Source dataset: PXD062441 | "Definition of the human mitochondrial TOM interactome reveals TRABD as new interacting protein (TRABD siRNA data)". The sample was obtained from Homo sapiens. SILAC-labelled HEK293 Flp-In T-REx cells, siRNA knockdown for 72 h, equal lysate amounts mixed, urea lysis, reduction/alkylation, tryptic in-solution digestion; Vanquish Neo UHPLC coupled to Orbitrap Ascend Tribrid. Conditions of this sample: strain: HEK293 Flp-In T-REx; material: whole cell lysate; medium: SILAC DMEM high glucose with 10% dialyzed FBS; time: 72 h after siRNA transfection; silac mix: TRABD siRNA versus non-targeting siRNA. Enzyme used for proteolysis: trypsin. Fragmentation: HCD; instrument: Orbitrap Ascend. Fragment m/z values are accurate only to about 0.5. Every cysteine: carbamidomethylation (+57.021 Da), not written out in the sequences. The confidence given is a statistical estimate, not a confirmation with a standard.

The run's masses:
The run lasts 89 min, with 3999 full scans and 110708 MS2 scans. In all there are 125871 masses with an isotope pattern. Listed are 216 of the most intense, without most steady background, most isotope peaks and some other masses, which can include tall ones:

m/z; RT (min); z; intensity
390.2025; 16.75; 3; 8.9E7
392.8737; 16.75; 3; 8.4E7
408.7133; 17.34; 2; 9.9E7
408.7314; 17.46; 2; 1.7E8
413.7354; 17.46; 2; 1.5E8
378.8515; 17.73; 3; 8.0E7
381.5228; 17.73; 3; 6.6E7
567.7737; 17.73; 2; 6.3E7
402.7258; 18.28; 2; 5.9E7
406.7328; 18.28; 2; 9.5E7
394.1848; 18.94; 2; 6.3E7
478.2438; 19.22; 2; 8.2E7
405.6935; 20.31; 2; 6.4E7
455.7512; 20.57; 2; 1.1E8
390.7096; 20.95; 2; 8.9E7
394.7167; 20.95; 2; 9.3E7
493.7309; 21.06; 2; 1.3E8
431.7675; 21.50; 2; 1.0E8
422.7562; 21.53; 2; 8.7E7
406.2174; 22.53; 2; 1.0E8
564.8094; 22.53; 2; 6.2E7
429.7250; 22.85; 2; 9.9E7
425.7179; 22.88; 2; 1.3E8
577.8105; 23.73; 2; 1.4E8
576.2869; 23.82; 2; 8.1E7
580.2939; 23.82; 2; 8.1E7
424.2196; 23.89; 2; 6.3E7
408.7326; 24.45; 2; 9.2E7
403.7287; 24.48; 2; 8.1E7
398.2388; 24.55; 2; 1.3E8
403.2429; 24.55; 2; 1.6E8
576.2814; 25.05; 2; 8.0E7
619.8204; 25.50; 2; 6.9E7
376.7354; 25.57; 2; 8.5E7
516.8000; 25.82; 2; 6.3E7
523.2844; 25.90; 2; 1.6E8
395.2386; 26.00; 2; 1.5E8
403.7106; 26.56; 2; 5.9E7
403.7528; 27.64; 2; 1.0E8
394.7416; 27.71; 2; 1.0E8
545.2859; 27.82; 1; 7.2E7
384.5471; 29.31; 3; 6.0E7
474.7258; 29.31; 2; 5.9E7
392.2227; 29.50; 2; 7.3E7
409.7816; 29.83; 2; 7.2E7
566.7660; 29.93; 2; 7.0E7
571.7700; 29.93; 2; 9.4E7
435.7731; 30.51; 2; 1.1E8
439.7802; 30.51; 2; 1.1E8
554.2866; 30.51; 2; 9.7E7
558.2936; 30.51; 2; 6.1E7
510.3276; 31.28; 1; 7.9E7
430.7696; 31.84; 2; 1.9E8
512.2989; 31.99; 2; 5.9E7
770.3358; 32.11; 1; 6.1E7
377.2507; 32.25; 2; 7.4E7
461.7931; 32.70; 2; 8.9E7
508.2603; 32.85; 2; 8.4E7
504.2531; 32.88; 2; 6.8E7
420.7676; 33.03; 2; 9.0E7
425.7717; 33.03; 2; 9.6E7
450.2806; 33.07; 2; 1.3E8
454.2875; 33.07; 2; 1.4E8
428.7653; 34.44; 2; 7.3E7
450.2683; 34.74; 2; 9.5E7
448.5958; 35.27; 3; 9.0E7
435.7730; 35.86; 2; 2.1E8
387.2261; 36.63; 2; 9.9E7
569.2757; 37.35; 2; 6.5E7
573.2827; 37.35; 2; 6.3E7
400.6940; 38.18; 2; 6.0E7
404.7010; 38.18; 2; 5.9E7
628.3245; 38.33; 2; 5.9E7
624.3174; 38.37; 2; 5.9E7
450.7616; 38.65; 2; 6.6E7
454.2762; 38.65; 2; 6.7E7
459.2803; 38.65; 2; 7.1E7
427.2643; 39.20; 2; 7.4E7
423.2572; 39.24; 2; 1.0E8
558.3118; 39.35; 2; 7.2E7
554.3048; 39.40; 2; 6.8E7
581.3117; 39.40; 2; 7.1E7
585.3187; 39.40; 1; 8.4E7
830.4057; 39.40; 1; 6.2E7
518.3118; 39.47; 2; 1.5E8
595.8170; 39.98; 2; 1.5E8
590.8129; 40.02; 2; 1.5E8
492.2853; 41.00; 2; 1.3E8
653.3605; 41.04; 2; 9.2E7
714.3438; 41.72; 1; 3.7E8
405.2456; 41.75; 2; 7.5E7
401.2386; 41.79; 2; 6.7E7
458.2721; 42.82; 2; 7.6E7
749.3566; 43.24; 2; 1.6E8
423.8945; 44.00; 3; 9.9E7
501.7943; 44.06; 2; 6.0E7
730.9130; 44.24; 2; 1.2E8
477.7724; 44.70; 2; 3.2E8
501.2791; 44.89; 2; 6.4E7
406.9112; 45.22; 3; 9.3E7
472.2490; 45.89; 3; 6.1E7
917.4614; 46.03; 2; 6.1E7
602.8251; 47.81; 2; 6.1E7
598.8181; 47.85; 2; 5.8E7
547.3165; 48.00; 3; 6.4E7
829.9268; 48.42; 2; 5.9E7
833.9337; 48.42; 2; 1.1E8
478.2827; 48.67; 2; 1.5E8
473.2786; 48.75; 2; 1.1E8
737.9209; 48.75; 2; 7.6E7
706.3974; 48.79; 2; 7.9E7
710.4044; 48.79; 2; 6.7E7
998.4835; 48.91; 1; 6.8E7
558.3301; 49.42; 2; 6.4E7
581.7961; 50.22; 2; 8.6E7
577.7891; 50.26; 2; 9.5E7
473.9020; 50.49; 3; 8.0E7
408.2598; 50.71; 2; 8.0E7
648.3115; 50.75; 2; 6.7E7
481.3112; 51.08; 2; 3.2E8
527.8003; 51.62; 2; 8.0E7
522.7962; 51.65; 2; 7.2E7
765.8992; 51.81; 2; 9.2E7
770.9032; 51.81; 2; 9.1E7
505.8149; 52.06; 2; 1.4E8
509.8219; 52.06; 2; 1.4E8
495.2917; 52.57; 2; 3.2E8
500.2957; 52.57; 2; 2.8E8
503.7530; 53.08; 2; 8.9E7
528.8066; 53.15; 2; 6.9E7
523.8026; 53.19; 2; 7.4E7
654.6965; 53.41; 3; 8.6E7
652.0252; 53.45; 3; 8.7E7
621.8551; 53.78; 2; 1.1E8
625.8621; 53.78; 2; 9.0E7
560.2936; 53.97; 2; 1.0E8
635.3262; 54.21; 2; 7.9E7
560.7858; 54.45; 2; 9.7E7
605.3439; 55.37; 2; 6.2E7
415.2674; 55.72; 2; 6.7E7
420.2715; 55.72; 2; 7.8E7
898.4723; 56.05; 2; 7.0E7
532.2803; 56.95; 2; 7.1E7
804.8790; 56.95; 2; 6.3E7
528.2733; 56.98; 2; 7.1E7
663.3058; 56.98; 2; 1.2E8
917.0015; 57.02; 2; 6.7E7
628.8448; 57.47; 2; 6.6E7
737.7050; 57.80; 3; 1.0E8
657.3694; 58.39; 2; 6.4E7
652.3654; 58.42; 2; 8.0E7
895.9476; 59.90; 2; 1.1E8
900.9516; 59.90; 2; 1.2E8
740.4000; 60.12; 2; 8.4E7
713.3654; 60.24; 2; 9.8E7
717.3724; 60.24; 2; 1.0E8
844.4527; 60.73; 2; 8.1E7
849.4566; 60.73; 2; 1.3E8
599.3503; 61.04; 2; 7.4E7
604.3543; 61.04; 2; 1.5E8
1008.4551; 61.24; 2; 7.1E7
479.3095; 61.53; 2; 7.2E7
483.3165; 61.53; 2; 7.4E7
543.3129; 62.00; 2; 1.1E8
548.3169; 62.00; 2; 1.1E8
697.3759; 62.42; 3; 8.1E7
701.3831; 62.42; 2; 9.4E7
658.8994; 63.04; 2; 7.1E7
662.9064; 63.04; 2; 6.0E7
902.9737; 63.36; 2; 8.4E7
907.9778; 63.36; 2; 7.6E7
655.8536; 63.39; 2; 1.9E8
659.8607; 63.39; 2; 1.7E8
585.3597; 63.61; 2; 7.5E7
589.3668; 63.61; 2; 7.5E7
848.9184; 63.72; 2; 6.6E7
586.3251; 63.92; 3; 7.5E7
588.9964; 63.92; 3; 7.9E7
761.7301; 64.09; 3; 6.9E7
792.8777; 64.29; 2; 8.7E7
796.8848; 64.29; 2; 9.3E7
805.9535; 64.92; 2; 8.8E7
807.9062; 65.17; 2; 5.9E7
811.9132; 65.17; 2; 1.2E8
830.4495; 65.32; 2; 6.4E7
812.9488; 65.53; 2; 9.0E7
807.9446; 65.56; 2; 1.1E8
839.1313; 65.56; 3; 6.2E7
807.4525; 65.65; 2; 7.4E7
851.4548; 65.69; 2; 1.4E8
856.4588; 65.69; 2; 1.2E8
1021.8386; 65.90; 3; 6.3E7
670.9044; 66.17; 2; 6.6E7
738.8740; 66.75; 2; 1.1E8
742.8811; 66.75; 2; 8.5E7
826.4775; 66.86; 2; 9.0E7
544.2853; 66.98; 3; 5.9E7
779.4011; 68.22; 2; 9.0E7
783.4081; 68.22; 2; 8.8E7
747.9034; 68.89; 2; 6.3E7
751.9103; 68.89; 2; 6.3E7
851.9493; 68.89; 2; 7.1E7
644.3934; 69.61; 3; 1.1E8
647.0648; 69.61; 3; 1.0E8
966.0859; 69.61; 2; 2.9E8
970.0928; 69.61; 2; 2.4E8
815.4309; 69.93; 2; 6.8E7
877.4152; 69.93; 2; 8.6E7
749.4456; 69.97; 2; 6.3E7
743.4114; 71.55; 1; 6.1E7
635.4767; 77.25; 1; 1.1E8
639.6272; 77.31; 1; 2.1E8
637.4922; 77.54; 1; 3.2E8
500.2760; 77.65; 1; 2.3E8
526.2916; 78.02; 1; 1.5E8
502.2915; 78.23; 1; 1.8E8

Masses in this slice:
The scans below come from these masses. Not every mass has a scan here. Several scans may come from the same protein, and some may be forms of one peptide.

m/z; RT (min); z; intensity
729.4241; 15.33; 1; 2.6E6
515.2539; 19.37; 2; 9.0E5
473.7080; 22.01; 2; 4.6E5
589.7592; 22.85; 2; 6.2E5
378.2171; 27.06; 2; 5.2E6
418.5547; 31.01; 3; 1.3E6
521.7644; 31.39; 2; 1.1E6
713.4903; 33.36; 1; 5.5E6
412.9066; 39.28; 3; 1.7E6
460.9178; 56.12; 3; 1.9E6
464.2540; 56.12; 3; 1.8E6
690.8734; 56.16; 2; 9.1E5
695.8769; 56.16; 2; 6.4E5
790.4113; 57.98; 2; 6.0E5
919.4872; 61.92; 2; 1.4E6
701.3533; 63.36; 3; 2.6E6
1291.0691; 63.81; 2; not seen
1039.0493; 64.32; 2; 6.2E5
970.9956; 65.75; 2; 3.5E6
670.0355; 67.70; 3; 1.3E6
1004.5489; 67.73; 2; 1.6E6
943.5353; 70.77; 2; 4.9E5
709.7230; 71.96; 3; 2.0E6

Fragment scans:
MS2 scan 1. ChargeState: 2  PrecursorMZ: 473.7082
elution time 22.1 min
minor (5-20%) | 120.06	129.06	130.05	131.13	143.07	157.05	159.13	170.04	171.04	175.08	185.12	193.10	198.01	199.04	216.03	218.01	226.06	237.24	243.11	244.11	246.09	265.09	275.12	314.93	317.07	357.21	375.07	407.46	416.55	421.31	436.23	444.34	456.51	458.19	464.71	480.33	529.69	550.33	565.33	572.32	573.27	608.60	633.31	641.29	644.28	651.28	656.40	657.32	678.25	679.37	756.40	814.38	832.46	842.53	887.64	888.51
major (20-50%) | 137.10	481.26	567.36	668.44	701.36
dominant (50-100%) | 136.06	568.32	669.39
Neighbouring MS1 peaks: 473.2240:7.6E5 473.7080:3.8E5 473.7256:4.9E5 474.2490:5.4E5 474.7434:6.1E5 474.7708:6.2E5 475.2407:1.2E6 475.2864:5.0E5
Peptide candidates:
1. NMGADLCR[Label:13C(6)15N(4)] (confidence 90%)
Source protein: Procollagen-lysine,2-oxoglutarate 5-dioxygenase 1 (PLOD1, Q02809)
Ions assigned: [(185.12, "y1"), (458.19, "y3"), (573.27, "y4"), (644.28, "y5"), (701.36, "y6"), (832.46, "y7"), (246.09, "b2"), (814.38, "y7-H2O"), (357.21, "b4-NH3"), (218.01, "a2"), (275.12, "a3"), (464.71, "prec-H2O 2+")]

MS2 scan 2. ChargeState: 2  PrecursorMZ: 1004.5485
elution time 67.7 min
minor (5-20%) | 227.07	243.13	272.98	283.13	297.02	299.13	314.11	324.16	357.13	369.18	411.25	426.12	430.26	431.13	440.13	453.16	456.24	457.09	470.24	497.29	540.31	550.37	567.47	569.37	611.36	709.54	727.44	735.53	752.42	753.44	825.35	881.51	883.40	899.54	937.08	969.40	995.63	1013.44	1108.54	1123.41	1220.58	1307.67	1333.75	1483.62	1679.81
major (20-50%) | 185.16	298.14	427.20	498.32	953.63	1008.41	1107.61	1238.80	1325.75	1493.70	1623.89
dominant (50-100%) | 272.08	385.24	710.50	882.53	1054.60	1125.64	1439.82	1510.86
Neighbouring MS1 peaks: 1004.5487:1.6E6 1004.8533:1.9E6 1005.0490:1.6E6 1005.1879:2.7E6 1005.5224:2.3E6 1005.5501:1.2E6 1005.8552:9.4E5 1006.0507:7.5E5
Peptide candidates:
1. AAELIANSLATAGDGLIELR[Label:13C(6)15N(4)] (confidence 99%)
Source protein: Prohibitin 1 (PHB1, P35232)
Ions assigned: [(185.16, "y1"), (298.14, "y2"), (427.20, "y3"), (540.31, "y4"), (710.50, "y6"), (825.35, "y7"), (882.53, "y8"), (953.63, "y9"), (1054.60, "y10"), (1125.64, "y11"), (1238.80, "y12"), (1325.75, "y13"), (1439.82, "y14"), (1510.86, "y15"), (1623.89, "y16"), (272.08, "b3"), (385.24, "b4"), (498.32, "b5"), (569.37, "b6"), (1107.61, "y11-H2O"), (752.42, "b8-H2O"), (753.44, "b8-NH3"), (470.24, "a5"), (995.63, "prec-H2O 2+"), (883.40, "y8 13C"), (1108.54, "y11-H2O 13C")]

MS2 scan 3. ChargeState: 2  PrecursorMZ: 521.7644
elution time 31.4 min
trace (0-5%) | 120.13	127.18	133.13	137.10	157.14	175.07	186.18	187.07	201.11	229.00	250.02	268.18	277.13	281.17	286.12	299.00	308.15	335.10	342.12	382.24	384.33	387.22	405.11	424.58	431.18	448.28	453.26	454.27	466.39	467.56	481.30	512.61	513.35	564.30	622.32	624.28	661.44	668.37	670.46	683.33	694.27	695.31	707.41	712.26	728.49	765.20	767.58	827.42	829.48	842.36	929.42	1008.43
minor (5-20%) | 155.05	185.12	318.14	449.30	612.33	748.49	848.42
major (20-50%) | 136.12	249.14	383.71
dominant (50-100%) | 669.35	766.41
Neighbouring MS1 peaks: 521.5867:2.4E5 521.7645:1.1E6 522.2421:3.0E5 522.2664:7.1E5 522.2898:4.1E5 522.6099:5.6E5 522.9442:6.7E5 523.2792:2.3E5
Peptide candidates:
1. LYPGYYTR[Label:13C(6)15N(4)] (confidence 99%)
Source protein: Procollagen-lysine,2-oxoglutarate 5-dioxygenase 1 (PLOD1, Q02809)
Ions assigned: [(185.12, "y1"), (286.12, "y2"), (449.30, "y3"), (612.33, "y4"), (669.35, "y5"), (766.41, "y6"), (383.71, "y6 2+"), (929.42, "y7"), (277.13, "b2"), (268.18, "y2-H2O"), (748.49, "y6-H2O"), (249.14, "a2"), (136.12, "imm. Y"), (670.46, "y5 13C"), (767.58, "y6 13C")]

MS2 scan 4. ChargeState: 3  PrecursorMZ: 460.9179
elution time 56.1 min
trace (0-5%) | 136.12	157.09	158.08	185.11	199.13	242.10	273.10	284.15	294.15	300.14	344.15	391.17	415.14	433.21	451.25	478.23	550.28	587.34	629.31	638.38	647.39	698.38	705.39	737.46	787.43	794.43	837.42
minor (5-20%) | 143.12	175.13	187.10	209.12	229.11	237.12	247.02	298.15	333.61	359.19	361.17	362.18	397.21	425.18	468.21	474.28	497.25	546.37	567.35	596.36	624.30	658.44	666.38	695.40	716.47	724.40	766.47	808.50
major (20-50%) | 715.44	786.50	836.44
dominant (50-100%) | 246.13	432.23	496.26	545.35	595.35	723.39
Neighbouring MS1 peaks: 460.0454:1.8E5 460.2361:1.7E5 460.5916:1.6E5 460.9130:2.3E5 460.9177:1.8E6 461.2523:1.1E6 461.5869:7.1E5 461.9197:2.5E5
Peptide candidates:
1. HVGMAVAGLLADAR (confidence 99%)
Source protein: Proteasome subunit alpha type-3 (PSMA3, P25788)
Ions assigned: [(175.13, "y1"), (246.13, "y2"), (361.17, "y3"), (432.23, "y4"), (545.35, "y5"), (658.44, "y6"), (715.44, "y7"), (786.50, "y8"), (237.12, "b2"), (294.15, "b3"), (425.18, "b4"), (496.26, "b5"), (595.35, "b6"), (298.15, "b6 2+"), (666.38, "b7"), (333.61, "b7 2+"), (723.39, "b8"), (836.44, "b9"), (157.09, "y1-H2O"), (158.08, "y1-NH3"), (229.11, "y2-NH3"), (344.15, "y3-NH3"), (478.23, "b5-H2O"), (705.39, "b8-H2O"), (209.12, "a2"), (567.35, "a6"), (433.21, "y4 13C"), (497.25, "b5 13C"), (546.37, "y5 13C"), (596.36, "b6 13C"), (716.47, "y7 13C"), (724.40, "b8 13C"), (787.43, "y8 13C"), (837.42, "b9 13C")]

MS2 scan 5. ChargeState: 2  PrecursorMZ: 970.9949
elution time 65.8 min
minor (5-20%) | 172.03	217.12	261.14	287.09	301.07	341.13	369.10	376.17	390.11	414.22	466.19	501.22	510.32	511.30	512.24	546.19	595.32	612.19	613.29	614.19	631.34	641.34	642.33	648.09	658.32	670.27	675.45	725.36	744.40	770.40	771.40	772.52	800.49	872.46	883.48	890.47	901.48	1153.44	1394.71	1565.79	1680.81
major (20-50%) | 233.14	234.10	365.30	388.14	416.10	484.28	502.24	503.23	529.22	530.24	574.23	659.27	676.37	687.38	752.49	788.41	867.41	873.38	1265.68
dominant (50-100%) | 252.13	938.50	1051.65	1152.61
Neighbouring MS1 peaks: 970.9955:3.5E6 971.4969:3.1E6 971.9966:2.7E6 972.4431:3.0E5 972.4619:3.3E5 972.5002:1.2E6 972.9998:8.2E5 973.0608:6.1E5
Peptide candidates:
1. FLDGNELTLADCNLLPK[Label:13C(6)15N(2)] (confidence 99%)
Source protein: Chloride intracellular channel protein 1 (CLIC1, O00299)
Ions assigned: [(252.13, "y2"), (365.30, "y3"), (752.49, "y6"), (867.41, "y7"), (938.50, "y8"), (1051.65, "y9"), (1152.61, "y10"), (1265.68, "y11"), (1394.71, "y12"), (1565.79, "y14"), (1680.81, "y15"), (261.14, "b2"), (376.17, "b3"), (676.37, "b6"), (890.47, "b8"), (529.22, "b5-H2O"), (658.32, "b6-H2O"), (659.27, "b6-NH3"), (872.46, "b8-H2O"), (873.38, "b8-NH3"), (233.14, "a2"), (1153.44, "y10 13C")]

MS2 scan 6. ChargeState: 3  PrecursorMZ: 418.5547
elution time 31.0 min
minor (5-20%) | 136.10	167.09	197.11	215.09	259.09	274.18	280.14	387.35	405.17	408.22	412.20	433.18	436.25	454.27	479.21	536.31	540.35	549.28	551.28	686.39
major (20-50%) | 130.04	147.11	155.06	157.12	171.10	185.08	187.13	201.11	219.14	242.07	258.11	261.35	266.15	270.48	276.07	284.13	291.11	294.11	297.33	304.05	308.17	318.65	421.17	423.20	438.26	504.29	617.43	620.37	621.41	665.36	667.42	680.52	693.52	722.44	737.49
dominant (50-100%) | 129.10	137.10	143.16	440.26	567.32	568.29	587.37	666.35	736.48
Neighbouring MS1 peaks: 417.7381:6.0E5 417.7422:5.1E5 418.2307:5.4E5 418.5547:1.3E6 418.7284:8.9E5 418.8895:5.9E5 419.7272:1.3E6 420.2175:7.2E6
Peptide candidates:
1. CK[Label:13C(6)15N(2)]DGVVFGVEK[Label:13C(6)15N(2)] (confidence 99%)
Source protein: Proteasome subunit alpha type-3 (PSMA3, P25788)
Ions assigned: [(155.06, "y1"), (284.13, "y2"), (440.26, "y4"), (587.37, "y5"), (294.11, "y5 2+"), (686.39, "y6"), (479.21, "y9 2+"), (412.20, "b3"), (436.25, "b8 2+"), (137.10, "y1-H2O"), (423.20, "y4-NH3"), (280.14, "b2-NH3")]

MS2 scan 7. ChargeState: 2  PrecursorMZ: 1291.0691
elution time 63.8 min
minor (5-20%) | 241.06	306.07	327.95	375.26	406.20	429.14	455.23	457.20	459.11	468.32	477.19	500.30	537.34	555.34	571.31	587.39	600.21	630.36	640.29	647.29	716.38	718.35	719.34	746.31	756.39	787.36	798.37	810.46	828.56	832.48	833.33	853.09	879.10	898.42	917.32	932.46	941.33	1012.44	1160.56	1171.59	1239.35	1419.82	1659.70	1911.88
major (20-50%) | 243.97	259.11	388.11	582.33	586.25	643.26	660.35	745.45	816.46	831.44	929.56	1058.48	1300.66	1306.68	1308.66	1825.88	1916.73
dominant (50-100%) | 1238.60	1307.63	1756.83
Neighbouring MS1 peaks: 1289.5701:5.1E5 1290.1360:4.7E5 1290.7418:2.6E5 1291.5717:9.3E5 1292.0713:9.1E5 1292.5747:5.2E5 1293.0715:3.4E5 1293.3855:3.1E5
Peptide candidates:
1. EEFASTCPDDEEIELAYEQVAK[Label:13C(6)15N(2)] (confidence 99%)
Source protein: Chloride intracellular channel protein 1 (CLIC1, O00299)
Ions assigned: [(582.33, "y5"), (745.45, "y6"), (816.46, "y7"), (929.56, "y8"), (1058.48, "y9"), (1171.59, "y10"), (1300.66, "y11"), (1659.70, "y14"), (1756.83, "y15"), (879.10, "y15 2+"), (1916.73, "y16"), (259.11, "b2"), (406.20, "b3"), (477.19, "b4"), (798.37, "y7-H2O"), (241.06, "b2-H2O"), (388.11, "b3-H2O"), (459.11, "b4-H2O"), (647.29, "b6-H2O"), (746.31, "y6 13C")]

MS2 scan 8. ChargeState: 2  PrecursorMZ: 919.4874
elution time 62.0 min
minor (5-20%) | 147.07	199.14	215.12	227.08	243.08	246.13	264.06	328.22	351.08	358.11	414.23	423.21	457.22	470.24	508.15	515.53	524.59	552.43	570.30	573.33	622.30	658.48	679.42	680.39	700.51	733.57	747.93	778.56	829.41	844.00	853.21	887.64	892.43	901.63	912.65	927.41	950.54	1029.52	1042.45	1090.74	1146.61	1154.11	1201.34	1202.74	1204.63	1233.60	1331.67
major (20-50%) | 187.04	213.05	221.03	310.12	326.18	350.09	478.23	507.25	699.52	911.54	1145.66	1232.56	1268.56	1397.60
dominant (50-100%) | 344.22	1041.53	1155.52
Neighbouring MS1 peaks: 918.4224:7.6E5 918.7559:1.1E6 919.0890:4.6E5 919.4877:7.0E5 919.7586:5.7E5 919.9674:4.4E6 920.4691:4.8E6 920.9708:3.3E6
Peptide candidates:
1. LITIEINPDCAAITQR[Label:13C(6)15N(4)] (confidence 99%)
Source protein: Catechol O-methyltransferase (COMT, P21964)
Ions assigned: [(414.23, "y3"), (829.41, "y7"), (1041.53, "y9"), (1155.52, "y10"), (1268.56, "y11"), (1397.60, "y12"), (699.52, "y12 2+"), (227.08, "b2"), (328.22, "b3"), (570.30, "b5"), (927.41, "y8-NH3"), (310.12, "b3-H2O"), (423.21, "b4-H2O"), (199.14, "a2"), (1042.45, "y9 13C")]

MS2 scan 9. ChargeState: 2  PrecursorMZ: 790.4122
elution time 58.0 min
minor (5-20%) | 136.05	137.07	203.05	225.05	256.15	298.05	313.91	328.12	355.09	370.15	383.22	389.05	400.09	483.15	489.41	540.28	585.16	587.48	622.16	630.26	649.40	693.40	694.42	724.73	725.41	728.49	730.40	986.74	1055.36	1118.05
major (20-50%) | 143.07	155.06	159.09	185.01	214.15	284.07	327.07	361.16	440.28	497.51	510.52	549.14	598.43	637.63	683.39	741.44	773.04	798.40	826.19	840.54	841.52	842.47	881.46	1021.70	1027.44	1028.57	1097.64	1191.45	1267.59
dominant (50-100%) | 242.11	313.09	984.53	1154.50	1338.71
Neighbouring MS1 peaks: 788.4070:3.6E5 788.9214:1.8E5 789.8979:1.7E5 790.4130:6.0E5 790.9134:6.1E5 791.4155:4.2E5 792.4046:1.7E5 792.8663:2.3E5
Peptide candidates:
1. IQALGLGEDWNVEK[Label:13C(6)15N(2)] (confidence 99%)
Source protein: Procollagen-lysine,2-oxoglutarate 5-dioxygenase 1 (PLOD1, Q02809)
Ions assigned: [(155.06, "y1"), (284.07, "y2"), (383.22, "y3"), (683.39, "y5"), (798.40, "y6"), (984.53, "y8"), (1097.64, "y9"), (1154.50, "y10"), (1267.59, "y11"), (1338.71, "y12"), (242.11, "b2"), (313.09, "b3"), (483.15, "b5"), (225.05, "b2-NH3"), (214.15, "a2"), (159.09, "imm. W")]

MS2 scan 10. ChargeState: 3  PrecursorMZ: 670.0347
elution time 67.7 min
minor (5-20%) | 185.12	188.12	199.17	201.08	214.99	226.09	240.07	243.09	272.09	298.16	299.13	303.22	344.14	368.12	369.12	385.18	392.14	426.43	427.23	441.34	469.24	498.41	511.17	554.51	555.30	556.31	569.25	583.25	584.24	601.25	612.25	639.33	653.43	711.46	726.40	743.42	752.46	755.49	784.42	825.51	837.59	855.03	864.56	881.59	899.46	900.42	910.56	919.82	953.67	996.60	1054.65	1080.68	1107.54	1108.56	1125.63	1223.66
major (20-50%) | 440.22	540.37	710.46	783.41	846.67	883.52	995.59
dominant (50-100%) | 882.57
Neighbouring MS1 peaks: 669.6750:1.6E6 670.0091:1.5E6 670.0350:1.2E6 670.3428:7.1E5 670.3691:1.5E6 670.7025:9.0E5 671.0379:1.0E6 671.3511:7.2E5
Same neutral mass as scan 2, at another charge and at about the same time. Recurring here: that scan's y3, y4, y6, y7, y8, y9, y10 and y11.
Peptide candidates:
1. AAELIANSLATAGDGLIELR[Label:13C(6)15N(4)] (confidence 99%)
Source protein: Prohibitin 1 (PHB1, P35232)
Ions assigned: [(185.12, "y1"), (298.16, "y2"), (427.23, "y3"), (540.37, "y4"), (653.43, "y5"), (710.46, "y6"), (825.51, "y7"), (882.57, "y8"), (953.67, "y9"), (1054.65, "y10"), (1125.63, "y11"), (272.09, "b3"), (385.18, "b4"), (498.41, "b5"), (569.25, "b6"), (864.56, "y8-H2O"), (554.51, "y11-H2O 2+"), (752.46, "b8-H2O"), (583.25, "b13-H2O 2+"), (711.46, "y6 13C")]

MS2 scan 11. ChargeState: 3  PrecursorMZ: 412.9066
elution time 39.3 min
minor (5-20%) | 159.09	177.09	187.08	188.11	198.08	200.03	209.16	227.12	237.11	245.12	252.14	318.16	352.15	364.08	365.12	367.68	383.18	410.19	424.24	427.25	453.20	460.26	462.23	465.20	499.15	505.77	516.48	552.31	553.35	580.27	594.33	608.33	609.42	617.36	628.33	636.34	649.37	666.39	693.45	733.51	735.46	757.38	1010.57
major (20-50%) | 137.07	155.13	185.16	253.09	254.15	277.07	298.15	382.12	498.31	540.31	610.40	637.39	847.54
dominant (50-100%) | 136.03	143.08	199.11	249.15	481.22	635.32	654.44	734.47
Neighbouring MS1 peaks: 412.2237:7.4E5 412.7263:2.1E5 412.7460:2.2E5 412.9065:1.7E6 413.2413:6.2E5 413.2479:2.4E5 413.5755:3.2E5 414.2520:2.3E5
Peptide candidates:
1. IIYIVHDEVK[Label:13C(6)15N(2)] (confidence 99%)
Source protein: Proteasome subunit alpha type-3 (PSMA3, P25788)
Ions assigned: [(155.13, "y1"), (254.15, "y2"), (498.31, "y4"), (635.32, "y5"), (318.16, "y5 2+"), (734.47, "y6"), (367.68, "y6 2+"), (847.54, "y7"), (424.24, "y7 2+"), (1010.57, "y8"), (505.77, "y8 2+"), (227.12, "b2"), (252.14, "b4 2+"), (481.22, "y4-NH3"), (617.36, "y5-H2O"), (209.16, "b2-H2O"), (199.11, "a2"), (136.03, "imm. Y"), (499.15, "y4 13C"), (636.34, "y5 13C"), (735.46, "y6 13C")]

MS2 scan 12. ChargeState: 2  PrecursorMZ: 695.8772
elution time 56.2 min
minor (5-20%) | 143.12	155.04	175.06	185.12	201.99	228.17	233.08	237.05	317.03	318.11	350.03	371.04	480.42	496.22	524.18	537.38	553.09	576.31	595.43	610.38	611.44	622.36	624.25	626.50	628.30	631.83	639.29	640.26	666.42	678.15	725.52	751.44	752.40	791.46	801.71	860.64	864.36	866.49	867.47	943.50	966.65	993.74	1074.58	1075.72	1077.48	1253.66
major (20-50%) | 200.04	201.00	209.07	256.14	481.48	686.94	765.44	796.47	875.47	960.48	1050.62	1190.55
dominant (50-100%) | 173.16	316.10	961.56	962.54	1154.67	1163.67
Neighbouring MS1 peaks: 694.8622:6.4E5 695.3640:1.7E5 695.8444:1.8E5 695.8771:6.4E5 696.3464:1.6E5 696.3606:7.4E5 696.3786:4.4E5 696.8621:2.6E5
Against scan 4, the neutral mass is about 10.01 Da heavier. Recurring here: scan 4's b2, b5, b6 and b7. Shifted by that mass: that scan's y1 to 185.12, y2 to 256.14, y3 to 371.04, y7 to 725.52, y8 to 796.47.
Peptide candidates:
1. HVGMAVAGLLADAR[Label:13C(6)15N(4)] (confidence 99%)
Source protein: Proteasome subunit alpha type-3 (PSMA3, P25788)
Ions assigned: [(185.12, "y1"), (256.14, "y2"), (371.04, "y3"), (725.52, "y7"), (796.47, "y8"), (966.65, "y10"), (1154.67, "y12"), (1253.66, "y13"), (237.05, "b2"), (496.22, "b5"), (595.43, "b6"), (666.42, "b7"), (209.07, "a2"), (686.94, "prec-H2O 2+")]

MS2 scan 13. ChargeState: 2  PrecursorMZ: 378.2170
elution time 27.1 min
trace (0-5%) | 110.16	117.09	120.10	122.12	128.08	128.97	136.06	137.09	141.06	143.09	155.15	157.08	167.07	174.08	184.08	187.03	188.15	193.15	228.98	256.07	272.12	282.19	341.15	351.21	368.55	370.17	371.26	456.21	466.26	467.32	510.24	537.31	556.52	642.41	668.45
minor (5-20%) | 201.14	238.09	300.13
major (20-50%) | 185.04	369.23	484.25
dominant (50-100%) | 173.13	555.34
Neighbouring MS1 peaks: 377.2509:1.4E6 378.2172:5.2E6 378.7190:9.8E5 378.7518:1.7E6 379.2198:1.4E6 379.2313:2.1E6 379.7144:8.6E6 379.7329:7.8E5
Peptide candidates:
1. SLADIAR[Label:13C(6)15N(4)] (confidence 99%)
Source protein: Proteasome subunit alpha type-3 (PSMA3, P25788)
Ions assigned: [(185.04, "y1"), (256.07, "y2"), (484.25, "y4"), (555.34, "y5"), (668.45, "y6"), (201.14, "b2"), (167.07, "y1-H2O"), (238.09, "y2-H2O"), (351.21, "y3-H2O"), (537.31, "y5-H2O"), (173.13, "a2"), (556.52, "y5 13C")]

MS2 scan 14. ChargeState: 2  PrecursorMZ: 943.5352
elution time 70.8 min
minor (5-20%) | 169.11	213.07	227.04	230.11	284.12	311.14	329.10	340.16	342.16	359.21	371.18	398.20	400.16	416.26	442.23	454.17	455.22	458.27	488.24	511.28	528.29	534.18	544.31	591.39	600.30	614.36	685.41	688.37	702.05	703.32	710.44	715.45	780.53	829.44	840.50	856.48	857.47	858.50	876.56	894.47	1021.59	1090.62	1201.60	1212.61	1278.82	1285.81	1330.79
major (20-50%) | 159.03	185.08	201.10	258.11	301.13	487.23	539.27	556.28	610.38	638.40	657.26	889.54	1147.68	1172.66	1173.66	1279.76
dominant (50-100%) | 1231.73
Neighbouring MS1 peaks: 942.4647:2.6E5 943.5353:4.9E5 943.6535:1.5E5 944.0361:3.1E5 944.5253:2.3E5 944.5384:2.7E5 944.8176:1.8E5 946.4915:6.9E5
Peptide candidates:
1. VGVWNVPYISNIYLIK[Label:13C(6)15N(2)] (confidence 85%)
Source protein: Procollagen-lysine,2-oxoglutarate 5-dioxygenase 1 (PLOD1, Q02809)
Ions assigned: [(544.31, "y4"), (657.26, "y5"), (858.50, "y7"), (1231.73, "y10"), (1330.79, "y11"), (442.23, "b4"), (556.28, "b5"), (840.50, "y7-H2O"), (539.27, "b5-NH3"), (638.40, "b6-NH3"), (1212.61, "b11-NH3"), (528.29, "a5"), (159.03, "imm. W")]

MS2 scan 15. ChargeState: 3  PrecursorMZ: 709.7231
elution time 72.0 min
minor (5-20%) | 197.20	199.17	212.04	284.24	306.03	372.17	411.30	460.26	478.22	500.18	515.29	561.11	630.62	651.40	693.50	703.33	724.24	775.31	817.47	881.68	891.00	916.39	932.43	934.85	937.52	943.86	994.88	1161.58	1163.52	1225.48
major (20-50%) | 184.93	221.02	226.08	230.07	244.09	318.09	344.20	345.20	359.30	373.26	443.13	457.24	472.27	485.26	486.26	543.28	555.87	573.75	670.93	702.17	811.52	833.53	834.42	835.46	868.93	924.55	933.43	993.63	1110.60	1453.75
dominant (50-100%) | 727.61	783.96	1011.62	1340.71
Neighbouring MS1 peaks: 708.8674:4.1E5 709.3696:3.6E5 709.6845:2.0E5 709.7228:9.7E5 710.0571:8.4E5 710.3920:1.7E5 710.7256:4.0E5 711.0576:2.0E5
Peptide candidates:
1. AATFGLILDDVSLTHLTFGK[Label:13C(6)15N(2)] (confidence 99%)
Source protein: Prohibitin 1 (PHB1, P35232)
Ions assigned: [(212.04, "y2"), (359.30, "y3"), (460.26, "y4"), (811.52, "y7"), (924.55, "y8"), (1011.62, "y9"), (1110.60, "y10"), (555.87, "y10 2+"), (1340.71, "y12"), (670.93, "y12 2+"), (1453.75, "y13"), (727.61, "y13 2+"), (485.26, "y13 3+"), (783.96, "y14 2+"), (868.93, "y16 2+"), (244.09, "b3"), (834.42, "b16 2+"), (693.50, "y6-NH3"), (226.08, "b3-H2O"), (373.26, "b4-H2O"), (543.28, "b6-H2O")]

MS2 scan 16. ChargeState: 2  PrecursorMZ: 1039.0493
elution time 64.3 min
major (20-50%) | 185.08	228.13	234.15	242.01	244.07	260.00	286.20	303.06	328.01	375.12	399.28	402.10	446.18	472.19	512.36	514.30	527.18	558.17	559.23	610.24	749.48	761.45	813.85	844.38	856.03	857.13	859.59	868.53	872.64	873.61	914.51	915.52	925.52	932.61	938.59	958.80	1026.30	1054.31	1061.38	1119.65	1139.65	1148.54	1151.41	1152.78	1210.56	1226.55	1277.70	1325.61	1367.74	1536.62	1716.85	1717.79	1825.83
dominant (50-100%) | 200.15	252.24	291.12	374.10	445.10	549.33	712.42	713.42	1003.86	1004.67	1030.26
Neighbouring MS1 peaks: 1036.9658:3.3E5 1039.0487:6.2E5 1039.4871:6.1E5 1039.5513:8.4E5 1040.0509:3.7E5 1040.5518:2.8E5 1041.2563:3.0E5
Against scan 5, the neutral mass is about 136.11 Da heavier. Shared peaks include scan 5's y2, y8 and y10. Moved by the same mass: scan 5's b3 to 512.36 (b4 here).
Peptide candidates:
1. K[Label:13C(6)15N(2)]FLDGNELTLADCNLLPK[Label:13C(6)15N(2)] (confidence 65%)
Source protein: Chloride intracellular channel protein 1 (CLIC1, O00299), if the peptide is right
Ions assigned: [(252.24, "y2"), (938.59, "y8"), (1152.78, "y10"), (512.36, "b4"), (925.52, "b8"), (1139.65, "b10"), (1210.56, "b11"), (1325.61, "b12"), (857.13, "b15 2+"), (1825.83, "b16"), (234.15, "y2-H2O"), (1030.26, "prec-H2O 2+")]

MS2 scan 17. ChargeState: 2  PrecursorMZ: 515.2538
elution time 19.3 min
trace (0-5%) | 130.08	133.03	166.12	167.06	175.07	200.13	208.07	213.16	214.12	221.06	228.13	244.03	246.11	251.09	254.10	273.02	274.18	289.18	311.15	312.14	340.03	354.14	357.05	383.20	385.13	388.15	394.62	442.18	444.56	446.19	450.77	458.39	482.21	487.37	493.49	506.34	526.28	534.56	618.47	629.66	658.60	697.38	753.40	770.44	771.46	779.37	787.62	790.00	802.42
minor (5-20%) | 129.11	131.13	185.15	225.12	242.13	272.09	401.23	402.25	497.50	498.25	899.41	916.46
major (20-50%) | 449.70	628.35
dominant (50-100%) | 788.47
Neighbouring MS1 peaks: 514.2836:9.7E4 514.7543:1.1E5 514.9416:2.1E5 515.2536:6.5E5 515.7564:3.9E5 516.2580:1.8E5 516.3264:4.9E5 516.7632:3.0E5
Peptide candidates:
1. LQCLNESR[Label:13C(6)15N(4)] (confidence 99%)
Source protein: PITH domain-containing protein 1 (PITHD1, Q9GZP4)
Ions assigned: [(185.15, "y1"), (272.09, "y2"), (401.23, "y3"), (628.35, "y5"), (788.47, "y6"), (394.62, "y6 2+"), (916.46, "y7"), (242.13, "b2"), (254.10, "y2-H2O"), (770.44, "y6-H2O"), (899.41, "y7-NH3"), (449.70, "y7-H2O 2+"), (225.12, "b2-NH3"), (385.13, "b3-NH3"), (506.34, "prec-H2O 2+"), (771.46, "y6-H2O 13C")]

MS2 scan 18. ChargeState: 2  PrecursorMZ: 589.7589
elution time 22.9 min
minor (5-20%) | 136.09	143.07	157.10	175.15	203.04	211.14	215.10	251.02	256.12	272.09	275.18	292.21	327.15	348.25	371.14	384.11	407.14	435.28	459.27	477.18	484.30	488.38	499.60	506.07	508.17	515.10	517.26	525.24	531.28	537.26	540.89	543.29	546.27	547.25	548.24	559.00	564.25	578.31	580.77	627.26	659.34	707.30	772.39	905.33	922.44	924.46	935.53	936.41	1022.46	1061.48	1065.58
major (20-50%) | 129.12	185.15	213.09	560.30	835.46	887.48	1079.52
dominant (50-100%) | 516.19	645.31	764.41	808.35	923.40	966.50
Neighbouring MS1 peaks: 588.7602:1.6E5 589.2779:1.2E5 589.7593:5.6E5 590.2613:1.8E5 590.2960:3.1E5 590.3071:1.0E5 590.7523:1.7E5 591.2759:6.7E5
Peptide candidates:
1. VGVDYEGGGCR[Label:13C(6)15N(4)] (confidence 99%)
Source protein: Procollagen-lysine,2-oxoglutarate 5-dioxygenase 1 (PLOD1, Q02809)
Ions assigned: [(185.15, "y1"), (459.27, "y4"), (516.19, "y5"), (645.31, "y6"), (808.35, "y7"), (923.40, "y8"), (1022.46, "y9"), (1079.52, "y10"), (157.10, "b2"), (256.12, "b3"), (371.14, "b4"), (327.15, "y2-H2O"), (384.11, "y3-H2O"), (627.26, "y6-H2O"), (905.33, "y8-H2O"), (1061.48, "y10-H2O"), (129.12, "a2"), (580.77, "prec-H2O 2+"), (136.09, "imm. Y"), (924.46, "y8 13C")]

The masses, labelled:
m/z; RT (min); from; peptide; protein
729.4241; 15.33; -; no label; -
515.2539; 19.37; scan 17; LQCLNESR[Label:13C(6)15N(4)]; PITHD1
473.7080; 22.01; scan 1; NMGADLCR[Label:13C(6)15N(4)]; PLOD1
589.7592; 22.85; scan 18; VGVDYEGGGCR[Label:13C(6)15N(4)]; PLOD1
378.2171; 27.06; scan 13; SLADIAR[Label:13C(6)15N(4)]; PSMA3
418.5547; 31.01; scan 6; CK[Label:13C(6)15N(2)]DGVVFGVEK[Label:13C(6)15N(2)]; PSMA3
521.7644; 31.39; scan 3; LYPGYYTR[Label:13C(6)15N(4)]; PLOD1
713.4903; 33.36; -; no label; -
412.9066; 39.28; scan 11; IIYIVHDEVK[Label:13C(6)15N(2)]; PSMA3
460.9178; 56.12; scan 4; HVGMAVAGLLADAR; PSMA3
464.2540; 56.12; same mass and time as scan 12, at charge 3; HVGMAVAGLLADAR[Label:13C(6)15N(4)]; PSMA3
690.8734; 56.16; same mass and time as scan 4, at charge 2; HVGMAVAGLLADAR; PSMA3
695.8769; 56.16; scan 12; HVGMAVAGLLADAR[Label:13C(6)15N(4)]; PSMA3
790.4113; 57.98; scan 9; IQALGLGEDWNVEK[Label:13C(6)15N(2)]; PLOD1
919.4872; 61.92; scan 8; LITIEINPDCAAITQR[Label:13C(6)15N(4)]; COMT
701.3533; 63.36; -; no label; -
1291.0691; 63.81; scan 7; EEFASTCPDDEEIELAYEQVAK[Label:13C(6)15N(2)]; CLIC1
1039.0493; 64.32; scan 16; K[Label:13C(6)15N(2)]FLDGNELTLADCNLLPK[Label:13C(6)15N(2)] (uncertain); CLIC1, if the peptide is right
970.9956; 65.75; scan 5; FLDGNELTLADCNLLPK[Label:13C(6)15N(2)]; CLIC1
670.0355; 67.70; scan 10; AAELIANSLATAGDGLIELR[Label:13C(6)15N(4)]; PHB1
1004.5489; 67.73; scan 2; AAELIANSLATAGDGLIELR[Label:13C(6)15N(4)]; PHB1
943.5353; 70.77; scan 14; VGVWNVPYISNIYLIK[Label:13C(6)15N(2)]; PLOD1
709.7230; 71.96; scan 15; AATFGLILDDVSLTHLTFGK[Label:13C(6)15N(2)]; PHB1

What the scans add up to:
- Scans 1, 3, 9, 14 and 18: 5 peptides of Procollagen-lysine,2-oxoglutarate 5-dioxygenase 1 (PLOD1, Q02809). These scans cover residues 55-68, 363-370, 443-458, 627-634 and 671-681 of its 727 residues.
- Scans 2, 10 and 15: 2 peptides of Prohibitin 1 (PHB1, P35232). These scans cover residues 158-177 and 220-239 of its 272 residues.
- Scans 4, 6, 11, 12 and 13: 4 peptides of Proteasome subunit alpha type-3 (PSMA3, P25788). These scans cover residues 42-52, 73-93 and 197-206 of its 255 residues.
- Scans 5 and 7: 2 peptides of Chloride intracellular channel protein 1 (CLIC1, O00299). These scans cover residues 167-183 and 217-238 of its 241 residues. Scan 16 may belong here too.